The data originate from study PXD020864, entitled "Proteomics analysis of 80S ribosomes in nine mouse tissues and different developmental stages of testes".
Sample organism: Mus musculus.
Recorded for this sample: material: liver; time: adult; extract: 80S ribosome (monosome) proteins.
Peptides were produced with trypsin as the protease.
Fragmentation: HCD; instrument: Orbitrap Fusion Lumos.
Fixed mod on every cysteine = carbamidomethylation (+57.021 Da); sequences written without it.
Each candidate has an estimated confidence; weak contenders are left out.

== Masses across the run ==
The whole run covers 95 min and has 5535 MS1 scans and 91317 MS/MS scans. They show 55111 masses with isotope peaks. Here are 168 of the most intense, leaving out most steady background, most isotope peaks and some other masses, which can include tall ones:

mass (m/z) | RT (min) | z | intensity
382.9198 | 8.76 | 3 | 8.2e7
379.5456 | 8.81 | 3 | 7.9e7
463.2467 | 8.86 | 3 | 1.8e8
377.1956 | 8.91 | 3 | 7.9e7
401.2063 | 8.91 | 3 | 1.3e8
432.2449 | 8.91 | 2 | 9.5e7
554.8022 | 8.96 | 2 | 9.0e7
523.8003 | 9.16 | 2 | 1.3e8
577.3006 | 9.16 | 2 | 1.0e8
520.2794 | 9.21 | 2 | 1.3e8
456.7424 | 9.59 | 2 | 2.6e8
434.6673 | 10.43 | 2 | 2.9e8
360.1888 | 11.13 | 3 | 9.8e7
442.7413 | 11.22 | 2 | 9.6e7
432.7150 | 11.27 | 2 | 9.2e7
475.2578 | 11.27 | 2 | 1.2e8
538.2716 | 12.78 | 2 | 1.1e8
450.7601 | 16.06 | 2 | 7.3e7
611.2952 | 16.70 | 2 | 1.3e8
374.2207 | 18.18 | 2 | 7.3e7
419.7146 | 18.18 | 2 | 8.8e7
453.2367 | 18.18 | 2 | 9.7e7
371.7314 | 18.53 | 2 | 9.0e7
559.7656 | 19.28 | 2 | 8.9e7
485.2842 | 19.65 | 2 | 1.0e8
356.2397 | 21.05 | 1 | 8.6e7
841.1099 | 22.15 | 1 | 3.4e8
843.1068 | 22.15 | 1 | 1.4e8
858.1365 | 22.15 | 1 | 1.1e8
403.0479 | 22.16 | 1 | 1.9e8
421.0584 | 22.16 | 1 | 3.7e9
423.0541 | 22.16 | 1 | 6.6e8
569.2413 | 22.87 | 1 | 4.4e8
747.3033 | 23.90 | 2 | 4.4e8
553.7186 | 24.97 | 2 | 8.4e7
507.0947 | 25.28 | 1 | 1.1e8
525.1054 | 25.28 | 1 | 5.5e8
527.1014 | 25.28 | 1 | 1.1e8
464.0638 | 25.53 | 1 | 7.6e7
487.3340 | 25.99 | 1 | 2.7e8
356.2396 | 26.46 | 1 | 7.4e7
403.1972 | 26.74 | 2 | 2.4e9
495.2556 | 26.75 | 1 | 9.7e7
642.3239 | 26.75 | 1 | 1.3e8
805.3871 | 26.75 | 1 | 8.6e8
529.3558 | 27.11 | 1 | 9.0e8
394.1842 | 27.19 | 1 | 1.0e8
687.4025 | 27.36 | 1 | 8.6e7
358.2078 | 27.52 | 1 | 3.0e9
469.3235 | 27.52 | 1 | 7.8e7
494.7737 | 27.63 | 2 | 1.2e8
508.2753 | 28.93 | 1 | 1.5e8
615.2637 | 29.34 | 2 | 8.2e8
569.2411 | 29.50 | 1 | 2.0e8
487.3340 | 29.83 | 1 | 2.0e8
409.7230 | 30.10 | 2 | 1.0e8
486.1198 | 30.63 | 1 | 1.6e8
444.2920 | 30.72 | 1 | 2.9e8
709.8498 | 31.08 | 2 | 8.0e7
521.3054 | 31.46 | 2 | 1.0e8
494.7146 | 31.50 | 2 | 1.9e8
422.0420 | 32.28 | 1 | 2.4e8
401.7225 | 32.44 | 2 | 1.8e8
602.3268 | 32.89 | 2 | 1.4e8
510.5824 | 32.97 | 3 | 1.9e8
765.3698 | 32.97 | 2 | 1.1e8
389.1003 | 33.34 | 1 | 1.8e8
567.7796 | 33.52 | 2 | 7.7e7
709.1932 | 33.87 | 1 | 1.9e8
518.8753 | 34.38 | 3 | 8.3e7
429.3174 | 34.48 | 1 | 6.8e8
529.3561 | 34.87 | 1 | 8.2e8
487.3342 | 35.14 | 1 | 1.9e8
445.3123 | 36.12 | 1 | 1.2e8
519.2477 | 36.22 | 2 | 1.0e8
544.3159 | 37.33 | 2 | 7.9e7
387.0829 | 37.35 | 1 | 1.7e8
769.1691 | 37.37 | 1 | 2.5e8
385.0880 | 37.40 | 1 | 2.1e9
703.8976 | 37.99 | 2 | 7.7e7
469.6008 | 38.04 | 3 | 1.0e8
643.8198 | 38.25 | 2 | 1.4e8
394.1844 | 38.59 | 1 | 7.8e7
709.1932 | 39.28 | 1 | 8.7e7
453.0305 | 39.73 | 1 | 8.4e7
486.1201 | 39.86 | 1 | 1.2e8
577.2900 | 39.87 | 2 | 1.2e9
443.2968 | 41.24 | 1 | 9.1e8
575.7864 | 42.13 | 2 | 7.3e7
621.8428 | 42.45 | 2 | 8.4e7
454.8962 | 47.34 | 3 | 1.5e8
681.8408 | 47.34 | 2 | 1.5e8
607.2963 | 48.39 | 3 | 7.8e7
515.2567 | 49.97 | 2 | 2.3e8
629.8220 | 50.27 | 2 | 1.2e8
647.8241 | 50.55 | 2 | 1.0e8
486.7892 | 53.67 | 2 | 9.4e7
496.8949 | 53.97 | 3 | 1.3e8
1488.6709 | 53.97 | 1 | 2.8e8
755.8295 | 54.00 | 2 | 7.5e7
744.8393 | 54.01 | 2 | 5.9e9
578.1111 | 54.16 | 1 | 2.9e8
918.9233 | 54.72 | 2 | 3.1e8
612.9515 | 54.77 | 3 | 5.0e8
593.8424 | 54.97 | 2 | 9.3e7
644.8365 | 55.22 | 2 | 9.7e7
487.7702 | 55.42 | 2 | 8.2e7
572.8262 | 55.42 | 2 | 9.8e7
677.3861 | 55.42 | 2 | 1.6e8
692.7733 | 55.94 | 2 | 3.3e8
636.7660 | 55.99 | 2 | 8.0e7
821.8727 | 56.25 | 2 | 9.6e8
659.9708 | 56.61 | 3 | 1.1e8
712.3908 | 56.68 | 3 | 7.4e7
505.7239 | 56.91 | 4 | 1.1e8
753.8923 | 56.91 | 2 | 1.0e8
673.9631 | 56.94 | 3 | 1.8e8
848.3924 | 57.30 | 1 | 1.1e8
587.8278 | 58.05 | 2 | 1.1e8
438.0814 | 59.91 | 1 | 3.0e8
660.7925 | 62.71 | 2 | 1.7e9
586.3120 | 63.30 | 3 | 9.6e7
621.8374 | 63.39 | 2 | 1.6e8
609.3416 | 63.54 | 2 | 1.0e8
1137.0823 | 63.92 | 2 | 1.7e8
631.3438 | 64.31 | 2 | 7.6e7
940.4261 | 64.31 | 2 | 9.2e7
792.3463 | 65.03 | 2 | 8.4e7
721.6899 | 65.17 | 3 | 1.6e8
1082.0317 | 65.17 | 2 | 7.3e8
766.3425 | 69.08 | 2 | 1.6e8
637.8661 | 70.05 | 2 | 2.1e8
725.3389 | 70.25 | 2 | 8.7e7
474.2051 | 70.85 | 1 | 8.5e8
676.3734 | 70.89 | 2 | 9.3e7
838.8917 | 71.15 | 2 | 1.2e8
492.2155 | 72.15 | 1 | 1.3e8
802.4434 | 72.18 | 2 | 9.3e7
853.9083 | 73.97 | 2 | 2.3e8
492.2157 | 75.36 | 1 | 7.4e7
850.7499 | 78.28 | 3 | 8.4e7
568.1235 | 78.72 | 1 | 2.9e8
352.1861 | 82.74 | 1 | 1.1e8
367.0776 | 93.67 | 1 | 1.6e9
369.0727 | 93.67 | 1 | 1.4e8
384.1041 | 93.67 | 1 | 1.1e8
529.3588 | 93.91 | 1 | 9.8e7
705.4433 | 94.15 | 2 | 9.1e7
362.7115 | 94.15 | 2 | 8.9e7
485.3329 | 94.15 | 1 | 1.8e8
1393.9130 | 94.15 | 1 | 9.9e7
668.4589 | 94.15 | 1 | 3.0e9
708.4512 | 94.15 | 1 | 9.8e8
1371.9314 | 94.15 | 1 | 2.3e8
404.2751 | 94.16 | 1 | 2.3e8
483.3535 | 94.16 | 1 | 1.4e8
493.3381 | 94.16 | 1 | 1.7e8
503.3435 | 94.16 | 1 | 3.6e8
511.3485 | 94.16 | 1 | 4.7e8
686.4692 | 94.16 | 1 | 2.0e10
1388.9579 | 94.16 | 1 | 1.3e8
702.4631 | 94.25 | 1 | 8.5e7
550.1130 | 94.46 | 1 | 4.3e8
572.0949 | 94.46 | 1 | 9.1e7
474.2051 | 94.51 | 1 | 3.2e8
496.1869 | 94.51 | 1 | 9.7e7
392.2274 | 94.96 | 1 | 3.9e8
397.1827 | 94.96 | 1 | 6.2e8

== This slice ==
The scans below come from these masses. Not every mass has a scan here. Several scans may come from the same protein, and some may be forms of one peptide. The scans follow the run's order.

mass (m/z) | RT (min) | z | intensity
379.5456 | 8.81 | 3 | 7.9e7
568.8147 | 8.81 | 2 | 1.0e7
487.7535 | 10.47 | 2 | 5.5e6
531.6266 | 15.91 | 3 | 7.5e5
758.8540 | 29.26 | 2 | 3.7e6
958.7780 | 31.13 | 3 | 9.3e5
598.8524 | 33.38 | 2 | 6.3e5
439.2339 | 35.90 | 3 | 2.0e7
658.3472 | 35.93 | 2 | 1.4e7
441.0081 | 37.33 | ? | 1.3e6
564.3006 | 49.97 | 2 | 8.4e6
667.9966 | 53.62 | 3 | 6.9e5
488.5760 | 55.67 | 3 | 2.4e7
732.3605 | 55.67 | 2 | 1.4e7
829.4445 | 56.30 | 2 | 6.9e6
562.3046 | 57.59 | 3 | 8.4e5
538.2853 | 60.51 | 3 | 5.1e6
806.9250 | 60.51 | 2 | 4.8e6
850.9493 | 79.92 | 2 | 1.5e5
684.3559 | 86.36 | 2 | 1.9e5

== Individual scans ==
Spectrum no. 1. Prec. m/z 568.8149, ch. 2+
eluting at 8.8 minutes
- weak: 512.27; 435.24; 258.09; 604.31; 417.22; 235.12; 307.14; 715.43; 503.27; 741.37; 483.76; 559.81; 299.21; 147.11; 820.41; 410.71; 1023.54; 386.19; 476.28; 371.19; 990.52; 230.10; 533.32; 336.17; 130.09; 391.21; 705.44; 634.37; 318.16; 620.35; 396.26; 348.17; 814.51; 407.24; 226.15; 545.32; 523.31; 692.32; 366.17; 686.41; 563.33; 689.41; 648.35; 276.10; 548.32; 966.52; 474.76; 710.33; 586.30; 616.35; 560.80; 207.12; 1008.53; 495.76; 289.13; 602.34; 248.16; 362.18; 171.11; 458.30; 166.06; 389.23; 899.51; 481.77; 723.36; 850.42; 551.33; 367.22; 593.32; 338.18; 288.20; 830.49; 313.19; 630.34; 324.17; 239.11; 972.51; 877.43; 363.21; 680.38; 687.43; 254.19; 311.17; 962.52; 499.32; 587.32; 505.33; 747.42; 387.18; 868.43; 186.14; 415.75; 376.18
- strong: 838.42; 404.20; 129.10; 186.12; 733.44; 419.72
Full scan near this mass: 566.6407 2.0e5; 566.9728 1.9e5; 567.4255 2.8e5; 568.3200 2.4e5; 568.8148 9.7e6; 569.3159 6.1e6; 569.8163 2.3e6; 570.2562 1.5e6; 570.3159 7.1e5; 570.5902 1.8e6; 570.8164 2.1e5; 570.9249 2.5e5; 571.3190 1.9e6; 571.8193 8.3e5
Candidate sequences:
1. IGKPHTVPCK (very high, 99%)
Protein: Small ribosomal subunit protein uS5 (Rps2, P25444)
Interpreted peaks:
  838.42 y7
  404.20 y3
  129.10 y1-H2O
  186.12 int GK
  733.44 b7
  419.72 y7²⁺
  512.27 y9²⁺
  435.24 int PHTV
  258.09 int PC
  604.31 y5
  235.12 int PH
  307.14 y2
  715.43 b7-H2O
  503.27 y4
  741.37 y6
  483.76 y8²⁺
  559.81 parent-H2O²⁺
  299.21 b3
  147.11 y1
  820.41 y7-H2O
  410.71 y7-H2O²⁺
  1023.54 y9
  386.19 y3-H2O
  371.19 y6²⁺
  990.52 b9
  230.10 int PC-CO
  533.32 b5
  336.17 int PHT
  130.09 y1-NH3
  705.44 a7
  634.37 b6
  318.16 int PHT-H2O
  396.26 b4
  226.15 int KP
  692.32 int PHTVPC
  966.52 y8
  474.76 y8-H2O²⁺
  586.30 y5-H2O
  616.35 b6-H2O
  207.12 int PH-CO
  495.76 b9²⁺
  289.13 y2-H2O
  362.18 y6-H2O²⁺
  171.11 b2
  723.36 y6-H2O
  367.22 b7²⁺
  338.18 int HTV
  830.49 b8
  239.11 int HT
  972.51 b9-H2O
  363.21 int KPH
  415.75 b8²⁺

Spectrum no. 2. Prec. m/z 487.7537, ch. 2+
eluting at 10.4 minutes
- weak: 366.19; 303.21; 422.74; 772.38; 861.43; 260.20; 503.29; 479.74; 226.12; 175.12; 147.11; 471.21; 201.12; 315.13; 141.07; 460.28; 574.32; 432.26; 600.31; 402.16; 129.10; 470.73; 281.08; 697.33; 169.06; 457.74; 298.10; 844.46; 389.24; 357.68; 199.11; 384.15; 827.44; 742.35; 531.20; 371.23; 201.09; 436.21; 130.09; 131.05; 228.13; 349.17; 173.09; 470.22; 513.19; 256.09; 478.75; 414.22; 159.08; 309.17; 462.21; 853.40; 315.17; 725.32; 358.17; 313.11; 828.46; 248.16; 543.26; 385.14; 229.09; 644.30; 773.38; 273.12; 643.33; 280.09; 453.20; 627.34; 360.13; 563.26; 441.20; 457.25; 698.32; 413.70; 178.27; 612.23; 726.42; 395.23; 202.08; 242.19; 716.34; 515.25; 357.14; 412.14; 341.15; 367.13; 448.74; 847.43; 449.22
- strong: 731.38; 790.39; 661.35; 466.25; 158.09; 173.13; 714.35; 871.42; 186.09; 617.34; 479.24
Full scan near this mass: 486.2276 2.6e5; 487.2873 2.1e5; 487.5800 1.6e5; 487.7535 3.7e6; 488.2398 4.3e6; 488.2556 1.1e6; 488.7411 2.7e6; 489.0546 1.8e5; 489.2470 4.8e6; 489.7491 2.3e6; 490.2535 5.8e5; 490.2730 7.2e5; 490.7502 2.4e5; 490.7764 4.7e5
Candidate sequences:
1. [+43.0058]-SINNAEKR (high, 90%)
Protein: Small ribosomal subunit protein uS8 (Rps15a, P62245)
Interpreted peaks:
  731.38 y6
  158.09 y1-NH3
  714.35 y6-NH3
  617.34 y5
  479.24 parent-NH3²⁺
  366.19 y6²⁺
  303.21 y2
  422.74 y7²⁺
  503.29 y4
  226.12 b2-H2O
  175.12 y1
  315.13 int NAE
  432.26 y3
  600.31 y5-NH3
  844.46 y7
  357.68 y6-NH3²⁺
  827.44 y7-NH3
  131.05 b1
  478.75 parent-H2O²⁺
  414.22 y7-NH3²⁺
  309.17 y5²⁺
  358.17 b3
  543.26 b5
  341.15 b3-NH3

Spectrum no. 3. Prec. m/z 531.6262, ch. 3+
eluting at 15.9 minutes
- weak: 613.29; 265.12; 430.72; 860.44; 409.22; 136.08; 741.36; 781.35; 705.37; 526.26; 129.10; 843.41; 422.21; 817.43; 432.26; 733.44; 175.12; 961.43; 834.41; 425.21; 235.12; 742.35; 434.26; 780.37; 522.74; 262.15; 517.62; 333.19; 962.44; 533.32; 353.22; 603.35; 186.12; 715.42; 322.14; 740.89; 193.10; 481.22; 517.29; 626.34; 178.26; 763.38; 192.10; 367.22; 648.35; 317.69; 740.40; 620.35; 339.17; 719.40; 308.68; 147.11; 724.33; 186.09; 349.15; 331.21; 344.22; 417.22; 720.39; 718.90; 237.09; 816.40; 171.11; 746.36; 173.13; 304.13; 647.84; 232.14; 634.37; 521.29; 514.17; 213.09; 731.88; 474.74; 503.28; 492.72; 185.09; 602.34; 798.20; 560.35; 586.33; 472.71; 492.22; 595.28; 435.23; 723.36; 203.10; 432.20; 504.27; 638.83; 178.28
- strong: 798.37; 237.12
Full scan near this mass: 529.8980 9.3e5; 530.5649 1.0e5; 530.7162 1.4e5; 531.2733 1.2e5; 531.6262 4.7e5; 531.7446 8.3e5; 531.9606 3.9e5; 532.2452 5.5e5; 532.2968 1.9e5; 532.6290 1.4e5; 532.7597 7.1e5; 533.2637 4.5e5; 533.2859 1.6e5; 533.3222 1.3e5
Against scan 1, the neutral mass is about 456.24 Da heavier. Shared peaks include that scan's b2, b5, b6, b7 and b7²⁺. Shifted by that mass, divided by the ion's charge: that scan's y1 to 603.35 (y5 here), y2 to 763.38 (y6 here), y3 to 860.44 (y7 here), y7²⁺ to 647.84 (y11²⁺ here), y9²⁺ to 740.40 (y13²⁺ here).
Candidate sequences:
1. IGKPHTVPCK[+43.0058]VTGR (high, 90%)
Protein: Small ribosomal subunit protein uS5 (Rps2, P25444)
Interpreted peaks:
  430.72 y7²⁺
  860.44 y7
  843.41 y7-NH3
  422.21 y7-NH3²⁺
  432.26 y4
  733.44 b7
  175.12 y1
  333.19 y3
  533.32 b5
  603.35 y5
  715.42 b7-H2O
  740.89 y13²⁺ isotope
  763.38 y6
  367.22 b7²⁺
  317.69 b6²⁺
  740.40 y13²⁺
  308.68 b6-H2O²⁺
  171.11 b2
  746.36 y6-NH3
  647.84 y11²⁺
  232.14 y2
  634.37 b6
  731.88 y13-NH3²⁺
  586.33 y5-NH3
  638.83 y11-H2O²⁺

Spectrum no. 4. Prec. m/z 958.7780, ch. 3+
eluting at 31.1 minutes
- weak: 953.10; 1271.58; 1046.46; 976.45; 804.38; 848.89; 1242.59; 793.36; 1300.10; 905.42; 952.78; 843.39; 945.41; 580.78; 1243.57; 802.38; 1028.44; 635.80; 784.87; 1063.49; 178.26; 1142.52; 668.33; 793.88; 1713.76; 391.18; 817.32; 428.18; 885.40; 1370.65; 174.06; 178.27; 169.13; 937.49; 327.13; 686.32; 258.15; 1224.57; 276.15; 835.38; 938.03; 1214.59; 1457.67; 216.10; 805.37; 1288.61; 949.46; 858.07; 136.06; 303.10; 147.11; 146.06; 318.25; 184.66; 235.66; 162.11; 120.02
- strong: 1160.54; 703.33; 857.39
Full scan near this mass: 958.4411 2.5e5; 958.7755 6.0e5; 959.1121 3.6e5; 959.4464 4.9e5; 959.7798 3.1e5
Candidate sequences:
1. MEEGGRDK[+43.0058]TPVQSQQPSATTPSGADEK (moderate, 75%)
2. [+43.0058]-MEEGGRDKTPVQSQQPSATTPSGADEK (very low, 10%)
Too few site-determining ions to place the modification firmly.
Protein: 26S proteasome non-ATPase regulatory subunit 2 (Psmd2, Q8VDM4)
Interpreted peaks, assuming the first:
  1160.54 y12
  703.33 y7
  857.39 y17-NH3²⁺
  953.10 parent-NH3³⁺
  1271.58 y13-NH3
  1046.46 y11-NH3
  976.45 y10
  804.38 y8
  848.89 b15-H2O²⁺
  1242.59 b24²⁺
  1300.10 b25²⁺
  905.42 y9
  952.78 parent-H2O³⁺
  580.78 y12²⁺
  1243.57 b11
  635.80 y13-H2O²⁺
  784.87 b14-H2O²⁺
  1063.49 y11
  1142.52 y12-H2O
  668.33 int PVQSQQ
  793.88 b14²⁺
  391.18 y3
  428.18 int PSGAD
  686.32 b12²⁺
  258.15 y2-H2O
  276.15 y2
  1214.59 y23²⁺
  216.10 int QS
  1288.61 y13
  147.11 y1

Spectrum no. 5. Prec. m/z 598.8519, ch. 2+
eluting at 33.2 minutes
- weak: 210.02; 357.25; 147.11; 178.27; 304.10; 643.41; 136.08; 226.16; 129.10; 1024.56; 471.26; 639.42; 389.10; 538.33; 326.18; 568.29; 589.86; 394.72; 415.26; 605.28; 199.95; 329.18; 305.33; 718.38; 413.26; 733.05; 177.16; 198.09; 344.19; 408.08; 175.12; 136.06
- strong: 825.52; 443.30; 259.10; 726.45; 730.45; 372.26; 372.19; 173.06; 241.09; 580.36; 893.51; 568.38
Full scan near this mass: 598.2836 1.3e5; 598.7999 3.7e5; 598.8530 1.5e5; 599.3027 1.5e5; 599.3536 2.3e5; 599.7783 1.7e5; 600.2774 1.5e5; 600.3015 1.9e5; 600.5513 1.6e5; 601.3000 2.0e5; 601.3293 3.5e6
Candidate sequences:
1. [+43.0058]-GTGIVSAPVPKK (high, 85%)
Protein: Small ribosomal subunit protein uS5 (Rps2, P25444)
Interpreted peaks:
  825.52 y8
  259.10 b3
  726.45 y7
  372.26 y3
  372.19 b4
  241.09 b3-H2O
  568.38 y5
  147.11 y1
  226.16 int PK
  129.10 y1-H2O
  471.26 b5
  639.42 y6
  589.86 parent-H2O²⁺
  413.26 y8²⁺

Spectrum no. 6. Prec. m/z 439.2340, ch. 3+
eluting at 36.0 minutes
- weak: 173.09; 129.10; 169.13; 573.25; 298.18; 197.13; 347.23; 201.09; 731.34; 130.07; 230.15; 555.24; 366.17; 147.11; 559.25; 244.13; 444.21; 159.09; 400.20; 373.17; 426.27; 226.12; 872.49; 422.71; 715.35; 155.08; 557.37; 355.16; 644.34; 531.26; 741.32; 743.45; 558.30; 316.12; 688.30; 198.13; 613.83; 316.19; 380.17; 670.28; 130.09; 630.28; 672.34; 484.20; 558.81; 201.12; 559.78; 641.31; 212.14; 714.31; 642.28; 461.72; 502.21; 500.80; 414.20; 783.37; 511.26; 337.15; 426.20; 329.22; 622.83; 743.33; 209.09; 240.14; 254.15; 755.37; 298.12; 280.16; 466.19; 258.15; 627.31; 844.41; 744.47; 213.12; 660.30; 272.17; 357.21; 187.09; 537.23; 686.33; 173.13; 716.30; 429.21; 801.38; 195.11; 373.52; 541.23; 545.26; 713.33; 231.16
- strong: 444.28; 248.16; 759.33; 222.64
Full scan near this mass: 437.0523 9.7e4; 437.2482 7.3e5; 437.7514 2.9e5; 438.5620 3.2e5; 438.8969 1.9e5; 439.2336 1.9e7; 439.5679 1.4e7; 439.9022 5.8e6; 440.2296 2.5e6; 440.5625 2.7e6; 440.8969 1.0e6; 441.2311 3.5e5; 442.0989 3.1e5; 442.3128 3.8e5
Candidate sequences:
1. AEDKEWIPVTK (very high, 99%)
Protein: Small ribosomal subunit protein uS5 (Rps2, P25444)
Interpreted peaks:
  444.28 y4
  248.16 y2
  759.33 b6
  222.64 y4²⁺
  173.09 a2
  129.10 y1-H2O
  169.13 int PV-CO
  573.25 b5
  298.18 int PVT
  197.13 int PV
  347.23 y3
  201.09 b2
  731.34 a6
  230.15 y2-H2O
  555.24 b5-H2O
  147.11 y1
  559.25 int DKEW
  244.13 int DK
  159.09 imm(W)
  373.17 int EDK
  426.27 y4-H2O
  872.49 y7
  355.16 int EDK-H2O
  741.32 b6-H2O
  743.45 y6
  613.83 y10-H2O²⁺
  380.17 b6²⁺
  130.09 y1-NH3
  502.21 int EDKE
  500.80 y8²⁺
  426.20 b4-H2O
  329.22 y3-H2O
  622.83 y10²⁺
  240.14 int KE-H2O
  280.16 int PVT-H2O
  258.15 int KE
  429.21 int EWI
  545.26 a5

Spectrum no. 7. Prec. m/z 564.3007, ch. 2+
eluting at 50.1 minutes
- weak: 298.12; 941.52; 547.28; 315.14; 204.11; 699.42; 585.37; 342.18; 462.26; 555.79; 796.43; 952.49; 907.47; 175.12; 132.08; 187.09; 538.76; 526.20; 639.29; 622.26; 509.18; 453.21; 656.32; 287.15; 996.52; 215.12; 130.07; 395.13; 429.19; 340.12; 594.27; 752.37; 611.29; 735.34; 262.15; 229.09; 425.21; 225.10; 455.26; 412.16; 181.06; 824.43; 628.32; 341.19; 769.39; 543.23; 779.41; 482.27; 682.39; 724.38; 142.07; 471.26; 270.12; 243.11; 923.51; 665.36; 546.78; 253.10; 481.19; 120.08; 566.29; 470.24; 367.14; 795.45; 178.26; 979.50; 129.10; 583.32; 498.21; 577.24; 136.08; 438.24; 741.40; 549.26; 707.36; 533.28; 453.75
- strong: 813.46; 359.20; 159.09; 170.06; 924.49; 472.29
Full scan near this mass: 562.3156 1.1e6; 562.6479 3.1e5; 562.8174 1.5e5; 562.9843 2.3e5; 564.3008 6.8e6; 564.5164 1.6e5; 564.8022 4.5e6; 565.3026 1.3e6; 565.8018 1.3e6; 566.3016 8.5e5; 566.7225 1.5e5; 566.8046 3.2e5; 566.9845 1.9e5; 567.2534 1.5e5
Candidate sequences:
1. WQNNLLPSR (very high, 99%)
Protein: Small ribosomal subunit protein uS8 (Rps15a, P62245)
Interpreted peaks:
  813.46 y7
  359.20 y3
  159.09 imm(W)
  924.49 y8-NH3
  472.29 y4
  298.12 b2-NH3
  941.52 y8
  315.14 b2
  699.42 y6
  585.37 y5
  342.18 y3-NH3
  462.26 y8-H2O²⁺
  555.79 parent-NH3²⁺
  796.43 y7-NH3
  175.12 y1
  526.20 b4-NH3
  639.29 b5-NH3
  656.32 b5
  287.15 a2
  429.19 b3
  752.37 b6-NH3
  262.15 y2
  229.09 int NN
  455.26 y4-NH3
  412.16 b3-NH3
  628.32 a5
  341.19 y3-H2O
  769.39 b6
  543.23 b4
  682.39 y6-NH3
  471.26 y8²⁺
  243.11 int QN
  923.51 y8-H2O
  470.24 int QNNL
  795.45 y7-H2O
  741.40 a6

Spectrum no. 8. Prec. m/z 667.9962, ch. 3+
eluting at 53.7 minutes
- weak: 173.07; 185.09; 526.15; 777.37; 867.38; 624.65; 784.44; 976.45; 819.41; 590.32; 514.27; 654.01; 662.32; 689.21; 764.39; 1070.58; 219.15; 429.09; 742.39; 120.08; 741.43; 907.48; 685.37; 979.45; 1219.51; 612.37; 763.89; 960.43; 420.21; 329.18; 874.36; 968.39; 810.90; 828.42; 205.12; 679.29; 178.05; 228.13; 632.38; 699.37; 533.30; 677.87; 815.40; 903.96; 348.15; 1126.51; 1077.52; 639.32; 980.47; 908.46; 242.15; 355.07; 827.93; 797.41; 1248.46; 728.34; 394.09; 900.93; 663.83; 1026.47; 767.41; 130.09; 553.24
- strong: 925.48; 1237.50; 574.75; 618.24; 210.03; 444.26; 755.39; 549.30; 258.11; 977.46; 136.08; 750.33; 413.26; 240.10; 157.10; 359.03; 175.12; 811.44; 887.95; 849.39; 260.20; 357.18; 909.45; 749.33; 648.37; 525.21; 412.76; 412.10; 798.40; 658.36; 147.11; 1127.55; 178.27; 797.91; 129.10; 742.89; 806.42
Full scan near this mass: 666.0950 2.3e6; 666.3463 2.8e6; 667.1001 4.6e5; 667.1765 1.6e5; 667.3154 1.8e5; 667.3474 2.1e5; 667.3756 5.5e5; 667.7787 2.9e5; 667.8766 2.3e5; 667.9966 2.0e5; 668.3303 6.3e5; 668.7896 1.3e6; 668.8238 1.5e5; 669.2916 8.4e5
Candidate sequences:
1. SPYQEFTDHLVK[+43.0058]THTR (moderate, 75%)
Protein: Small ribosomal subunit protein uS5 (Rps2, P25444), if the peptide is right
Interpreted peaks:
  136.08 imm(Y)
  157.10 a2
  175.12 y1
  909.45 y14²⁺
  185.09 b2
  784.44 y6
  819.41 y13-NH3²⁺
  514.27 y4
  662.32 parent-NH3³⁺
  764.39 y12²⁺ isotope
  120.08 imm(F)
  685.37 y5
  763.89 y12²⁺
  968.39 b8
  699.37 y11²⁺
  348.15 b3
  900.93 y14-NH3²⁺
  767.41 y6-NH3
  553.24 b9²⁺

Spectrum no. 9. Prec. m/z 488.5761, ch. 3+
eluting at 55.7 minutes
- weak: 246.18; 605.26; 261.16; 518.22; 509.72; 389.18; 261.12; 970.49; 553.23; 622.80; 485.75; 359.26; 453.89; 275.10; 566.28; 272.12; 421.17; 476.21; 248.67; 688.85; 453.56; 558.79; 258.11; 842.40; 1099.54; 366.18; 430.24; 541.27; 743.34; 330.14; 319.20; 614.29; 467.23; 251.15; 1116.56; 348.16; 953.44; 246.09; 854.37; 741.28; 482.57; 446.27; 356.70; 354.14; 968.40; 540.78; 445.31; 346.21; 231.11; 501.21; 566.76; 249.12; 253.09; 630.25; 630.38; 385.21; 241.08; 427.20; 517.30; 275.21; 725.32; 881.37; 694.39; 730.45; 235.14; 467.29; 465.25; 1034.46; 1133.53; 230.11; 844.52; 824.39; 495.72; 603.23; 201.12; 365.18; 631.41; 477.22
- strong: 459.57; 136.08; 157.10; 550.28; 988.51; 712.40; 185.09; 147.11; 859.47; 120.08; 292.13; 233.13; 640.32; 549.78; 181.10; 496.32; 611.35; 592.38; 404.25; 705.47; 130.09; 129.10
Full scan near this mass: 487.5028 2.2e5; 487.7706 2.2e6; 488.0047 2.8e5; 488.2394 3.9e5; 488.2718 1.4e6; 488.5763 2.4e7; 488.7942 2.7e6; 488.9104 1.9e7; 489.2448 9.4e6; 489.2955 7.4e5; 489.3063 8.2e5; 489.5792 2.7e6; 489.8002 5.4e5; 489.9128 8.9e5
Candidate sequences:
1. SPYQEFTDHLVK (very high, 99%)
Protein: Small ribosomal subunit protein uS5 (Rps2, P25444)
Interpreted peaks:
  459.57 y11³⁺
  136.08 imm(Y)
  157.10 a2
  550.28 y9-NH3²⁺
  988.51 y8
  712.40 y6
  185.09 b2
  147.11 y1
  859.47 y7
  120.08 imm(F)
  292.13 int YQ
  233.13 int PY-CO
  640.32 y10²⁺
  549.78 y9-H2O²⁺
  496.32 y4
  611.35 y5
  130.09 y1-NH3
  129.10 y1-H2O
  246.18 y2
  605.26 b5
  518.22 int PYQE
  389.18 int PYQ
  261.12 int PY
  970.49 y8-H2O
  553.23 b9²⁺
  485.75 y8-H2O²⁺
  359.26 y3
  421.17 int YQE
  476.21 b4
  248.67 y4²⁺
  688.85 y11²⁺
  558.79 y9²⁺
  258.11 int QE
  1099.54 y9-NH3
  366.18 int DHL
  430.24 y7²⁺
  330.14 b3-H2O
  467.23 int TDHL
  251.15 int HL
  1116.56 y9
  348.16 b3
  482.57 parent-H2O³⁺
  356.70 y6²⁺
  354.14 int TDH
  968.40 b8
  231.11 int FT-H2O
  249.12 int FT
  253.09 int DH
  694.39 y6-H2O
  465.25 int DHLV
  230.11 int QE-CO

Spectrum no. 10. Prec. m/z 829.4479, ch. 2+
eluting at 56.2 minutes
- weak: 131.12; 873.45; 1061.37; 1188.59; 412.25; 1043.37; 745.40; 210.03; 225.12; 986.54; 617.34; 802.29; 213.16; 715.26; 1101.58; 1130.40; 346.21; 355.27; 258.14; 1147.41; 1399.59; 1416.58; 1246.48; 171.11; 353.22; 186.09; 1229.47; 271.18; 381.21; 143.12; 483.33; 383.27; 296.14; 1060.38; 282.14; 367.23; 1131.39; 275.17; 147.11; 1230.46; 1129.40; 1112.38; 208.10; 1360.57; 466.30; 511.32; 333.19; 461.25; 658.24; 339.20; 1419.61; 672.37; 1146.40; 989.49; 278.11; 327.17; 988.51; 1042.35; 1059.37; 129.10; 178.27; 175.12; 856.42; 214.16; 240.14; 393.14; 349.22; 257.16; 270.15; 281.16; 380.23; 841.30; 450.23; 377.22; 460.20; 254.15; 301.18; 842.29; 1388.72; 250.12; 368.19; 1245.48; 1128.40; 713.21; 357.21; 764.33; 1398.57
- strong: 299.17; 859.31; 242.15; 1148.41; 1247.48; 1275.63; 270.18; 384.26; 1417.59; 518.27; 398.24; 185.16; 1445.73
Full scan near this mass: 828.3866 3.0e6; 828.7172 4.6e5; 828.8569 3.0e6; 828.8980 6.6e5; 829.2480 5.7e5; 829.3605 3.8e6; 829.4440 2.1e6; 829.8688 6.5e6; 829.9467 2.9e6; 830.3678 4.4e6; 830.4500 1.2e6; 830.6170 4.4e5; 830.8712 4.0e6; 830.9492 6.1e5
Candidate sequences:
1. VIGLSSDLQQVGGASAR (very high, 99%)
Protein: Eukaryotic translation initiation factor 3 subunit F (Eif3f, Q9DCH4)
Interpreted peaks:
  1275.63 y13
  270.18 b3
  518.27 y6
  185.16 a2
  1445.73 y15
  873.45 y9
  1188.59 y12
  745.40 y8
  986.54 y10
  617.34 y7
  213.16 b2
  355.27 a4
  258.14 int GLS
  186.09 int GGA
  383.27 b4
  333.19 y3
  461.25 y5
  672.37 b7
  175.12 y1
  856.42 y9-NH3
  240.14 int GLS-H2O
  1388.72 y14

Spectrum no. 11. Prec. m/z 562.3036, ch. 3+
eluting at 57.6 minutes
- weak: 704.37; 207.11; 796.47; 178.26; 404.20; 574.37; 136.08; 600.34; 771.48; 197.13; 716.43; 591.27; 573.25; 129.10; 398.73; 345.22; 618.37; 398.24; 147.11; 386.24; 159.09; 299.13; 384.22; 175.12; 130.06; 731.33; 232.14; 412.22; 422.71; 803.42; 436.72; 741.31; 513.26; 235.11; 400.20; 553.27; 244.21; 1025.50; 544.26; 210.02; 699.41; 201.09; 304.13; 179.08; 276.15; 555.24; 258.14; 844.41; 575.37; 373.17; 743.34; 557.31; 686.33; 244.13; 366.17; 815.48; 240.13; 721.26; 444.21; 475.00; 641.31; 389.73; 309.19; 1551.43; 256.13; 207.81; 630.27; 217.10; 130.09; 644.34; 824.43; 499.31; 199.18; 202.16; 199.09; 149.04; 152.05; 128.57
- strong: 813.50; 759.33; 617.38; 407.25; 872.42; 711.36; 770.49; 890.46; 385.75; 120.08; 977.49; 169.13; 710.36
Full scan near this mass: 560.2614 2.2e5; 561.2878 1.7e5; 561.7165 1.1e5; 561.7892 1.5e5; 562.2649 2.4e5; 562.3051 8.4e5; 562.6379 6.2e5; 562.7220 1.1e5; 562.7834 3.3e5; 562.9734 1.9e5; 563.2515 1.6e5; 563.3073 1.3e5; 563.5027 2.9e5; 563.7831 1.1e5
Compared with scan 6, the neutral mass is about 369.21 Da heavier. Recurring here: that scan's b2, b5 and b6. Shifted by that mass, divided by the ion's charge: scan 6's y2 to 617.38 (y5 here), y3 to 716.43 (y6 here), y4 to 813.50 (y7 here), y4²⁺ to 407.25 (y7²⁺ here).
Candidate sequences:
1. AEDKEWIPVTK[+43.0058]LGR (high, 90%)
Protein: Small ribosomal subunit protein uS5 (Rps2, P25444)
Interpreted peaks:
  813.50 y7
  759.33 b6
  617.38 y5
  407.25 y7²⁺
  872.42 b7
  796.47 y7-NH3
  600.34 y5-NH3
  716.43 y6
  573.25 b5
  398.73 y7-NH3²⁺
  345.22 y3
  398.24 y7-H2O²⁺
  159.09 imm(W)
  175.12 y1
  731.33 a6
  232.14 y2
  436.72 b7²⁺
  741.31 b6-H2O
  699.41 y6-NH3
  201.09 b2
  555.24 b5-H2O
  373.17 int EDK
  557.31 int KEWI
  444.21 b4
  309.19 y5²⁺
  499.31 y4-NH3

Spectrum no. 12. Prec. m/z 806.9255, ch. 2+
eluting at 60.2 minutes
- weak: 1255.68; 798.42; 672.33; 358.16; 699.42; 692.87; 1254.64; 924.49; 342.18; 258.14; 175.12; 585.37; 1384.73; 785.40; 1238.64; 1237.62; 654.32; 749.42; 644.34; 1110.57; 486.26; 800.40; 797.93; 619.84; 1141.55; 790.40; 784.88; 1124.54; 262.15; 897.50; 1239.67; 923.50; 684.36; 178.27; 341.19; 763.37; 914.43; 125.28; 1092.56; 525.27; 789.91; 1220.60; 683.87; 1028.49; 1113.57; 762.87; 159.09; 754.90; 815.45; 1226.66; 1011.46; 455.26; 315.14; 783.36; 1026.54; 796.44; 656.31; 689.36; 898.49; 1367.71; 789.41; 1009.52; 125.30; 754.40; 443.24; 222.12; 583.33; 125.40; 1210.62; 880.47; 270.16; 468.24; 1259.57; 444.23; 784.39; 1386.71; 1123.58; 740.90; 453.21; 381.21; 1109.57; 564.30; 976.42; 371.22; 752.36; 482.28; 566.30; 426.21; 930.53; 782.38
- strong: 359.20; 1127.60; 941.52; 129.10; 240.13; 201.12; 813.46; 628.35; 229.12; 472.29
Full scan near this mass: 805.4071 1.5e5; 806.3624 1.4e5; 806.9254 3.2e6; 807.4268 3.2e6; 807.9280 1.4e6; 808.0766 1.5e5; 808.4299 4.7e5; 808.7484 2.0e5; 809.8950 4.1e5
Compared with scan 7, this peptide measures about 485.25 Da heavier. Recurring here: that scan's y1, y2, y3, y4, y5, y6, y7 and y8. Shifted by that mass: that scan's b2 to 800.40 (b6 here), b3 to 914.43 (b7 here), b5 to 1141.55 (b9 here), b6 to 1254.64 (b10 here).
Candidate sequences:
1. DLEKWQNNLLPSR (very high, 99%)
Protein: Small ribosomal subunit protein uS8 (Rps15a, P62245)
Interpreted peaks:
  359.20 y3
  1127.60 y9
  941.52 y8
  240.13 int EK-H2O
  201.12 a2
  813.46 y7
  628.35 y10²⁺
  229.12 b2
  472.29 y4
  1255.68 y10
  798.42 parent-NH3²⁺
  672.33 b5
  358.16 b3
  699.42 y6
  692.87 y11²⁺
  1254.64 b10
  924.49 y8-NH3
  342.18 y3-NH3
  258.14 int EK
  175.12 y1
  585.37 y5
  1384.73 y11
  1238.64 b10-NH3 isotope
  1237.62 b10-NH3
  654.32 b5-H2O
  749.42 y12²⁺
  644.34 a5
  1110.57 y9-NH3
  486.26 b4
  800.40 b6
  797.93 parent-H2O²⁺
  619.84 y10-NH3²⁺
  1141.55 b9
  1124.54 b9-NH3
  262.15 y2
  923.50 y8-H2O
  684.36 y11-H2O²⁺ isotope
  341.19 y3-H2O
  914.43 b7
  683.87 y11-H2O²⁺
  1113.57 a9
  159.09 imm(W)
  1226.66 a10
  1011.46 b8-NH3
  455.26 y4-NH3
  783.36 b6-NH3
  796.44 y7-NH3
  1367.71 y11-NH3
  443.24 int KWQ
  468.24 b4-H2O
  444.23 int EKW
  740.90 y12-NH3²⁺
  564.30 y9²⁺
  426.21 int EKW-H2O
  782.38 b6-H2O

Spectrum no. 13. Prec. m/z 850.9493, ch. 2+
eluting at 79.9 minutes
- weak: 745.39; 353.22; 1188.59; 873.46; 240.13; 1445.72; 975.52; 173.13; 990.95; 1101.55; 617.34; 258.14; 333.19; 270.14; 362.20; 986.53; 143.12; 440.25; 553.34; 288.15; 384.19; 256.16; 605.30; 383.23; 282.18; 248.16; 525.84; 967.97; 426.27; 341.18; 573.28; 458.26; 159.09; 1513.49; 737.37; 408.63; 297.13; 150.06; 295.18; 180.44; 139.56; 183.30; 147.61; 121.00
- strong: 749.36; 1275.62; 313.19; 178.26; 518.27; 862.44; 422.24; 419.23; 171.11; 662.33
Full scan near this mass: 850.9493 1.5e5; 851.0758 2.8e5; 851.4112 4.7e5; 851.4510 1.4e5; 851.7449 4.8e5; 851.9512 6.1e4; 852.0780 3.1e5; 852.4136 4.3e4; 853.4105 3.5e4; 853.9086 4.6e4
Relative to scan 10, the neutral mass is about 43.00 Da heavier. Shared peaks include scan 10's y6, y7, y8, y9, y10, y12, y13 and y15. Shifted by that mass: that scan's b2 to 256.16, b3 to 313.19, b4 to 426.27.
Candidate sequences:
1. [+43.0058]-VIGLSSDLQQVGGASAR (high, 85%)
Protein: Eukaryotic translation initiation factor 3 subunit F (Eif3f, Q9DCH4)
Interpreted peaks:
  1275.62 y13
  313.19 b3
  518.27 y6
  745.39 y8
  1188.59 y12
  873.46 y9
  240.13 int GLS-H2O
  1445.72 y15
  1101.55 y11
  617.34 y7
  258.14 int GLS
  333.19 y3
  270.14 int LSS-H2O
  986.53 y10
  288.15 int LSS
  256.16 b2
  426.27 b4
  295.18 b3-H2O

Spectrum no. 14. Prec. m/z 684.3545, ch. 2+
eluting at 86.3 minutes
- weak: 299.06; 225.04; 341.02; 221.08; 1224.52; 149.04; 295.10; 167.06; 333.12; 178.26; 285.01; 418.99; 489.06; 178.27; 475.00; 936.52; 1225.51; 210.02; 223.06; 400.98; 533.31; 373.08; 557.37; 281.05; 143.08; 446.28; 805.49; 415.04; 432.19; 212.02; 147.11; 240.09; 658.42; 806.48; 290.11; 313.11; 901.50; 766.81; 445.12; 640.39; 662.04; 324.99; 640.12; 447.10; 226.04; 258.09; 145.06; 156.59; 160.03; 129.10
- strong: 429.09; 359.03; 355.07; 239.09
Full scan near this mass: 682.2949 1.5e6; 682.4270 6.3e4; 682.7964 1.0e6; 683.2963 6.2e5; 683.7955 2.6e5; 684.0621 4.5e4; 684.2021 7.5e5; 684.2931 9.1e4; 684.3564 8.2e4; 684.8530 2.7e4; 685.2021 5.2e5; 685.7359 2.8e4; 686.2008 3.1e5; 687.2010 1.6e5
Candidate sequences:
1. [+43.0058]-TMGVMFTPLTVK (low, 40%)
Protein: Eukaryotic translation initiation factor 3 subunit F (Eif3f, Q9DCH4), if the peptide is right
Interpreted peaks:
  333.12 b3
  936.52 y8
  557.37 y5
  805.49 y7
  432.19 b4
  147.11 y1
  658.42 y6
  640.39 y6-H2O
  258.09 b2-H2O
  145.06 b1
  129.10 y1-H2O

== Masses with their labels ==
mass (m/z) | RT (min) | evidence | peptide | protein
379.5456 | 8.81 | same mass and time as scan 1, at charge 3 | IGKPHTVPCK | Rps2
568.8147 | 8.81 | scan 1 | IGKPHTVPCK | Rps2
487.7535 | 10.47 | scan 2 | [+43.0058]-SINNAEKR | Rps15a
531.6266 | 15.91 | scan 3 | IGKPHTVPCK[+43.0058]VTGR | Rps2
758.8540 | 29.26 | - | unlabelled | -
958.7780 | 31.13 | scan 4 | MEEGGRDK[+43.0058]TPVQSQQPSATTPSGADEK (site uncertain) | Psmd2
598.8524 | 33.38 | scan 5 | [+43.0058]-GTGIVSAPVPKK | Rps2
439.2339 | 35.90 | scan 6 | AEDKEWIPVTK | Rps2
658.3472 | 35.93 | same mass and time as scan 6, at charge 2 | AEDKEWIPVTK | Rps2
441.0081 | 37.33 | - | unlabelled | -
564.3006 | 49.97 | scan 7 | WQNNLLPSR | Rps15a
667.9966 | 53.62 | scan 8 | SPYQEFTDHLVK[+43.0058]THTR (uncertain) | Rps2, if the peptide is right
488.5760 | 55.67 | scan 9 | SPYQEFTDHLVK | Rps2
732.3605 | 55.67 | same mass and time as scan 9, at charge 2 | SPYQEFTDHLVK | Rps2
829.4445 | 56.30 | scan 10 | VIGLSSDLQQVGGASAR | Eif3f
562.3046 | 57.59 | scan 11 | AEDKEWIPVTK[+43.0058]LGR | Rps2
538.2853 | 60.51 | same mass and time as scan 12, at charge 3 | DLEKWQNNLLPSR | Rps15a
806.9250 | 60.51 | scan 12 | DLEKWQNNLLPSR | Rps15a
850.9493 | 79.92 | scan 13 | [+43.0058]-VIGLSSDLQQVGGASAR | Eif3f
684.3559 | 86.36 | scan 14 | [+43.0058]-TMGVMFTPLTVK (only a guess) | Eif3f, if the peptide is right

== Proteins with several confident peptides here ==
- Scans 1, 3, 5, 6, 9 and 11: 6 peptides of Small ribosomal subunit protein uS5 (Rps2, P25444). These scans cover residues 55-68, 174-187, 201-212 and 264-275 of its 293 residues. Scan 8 may belong here too.
- Scans 2, 7 and 12: 3 peptides of Small ribosomal subunit protein uS8 (Rps15a, P62245). These scans cover residues 13-20 and 85-97 of its 130 residues.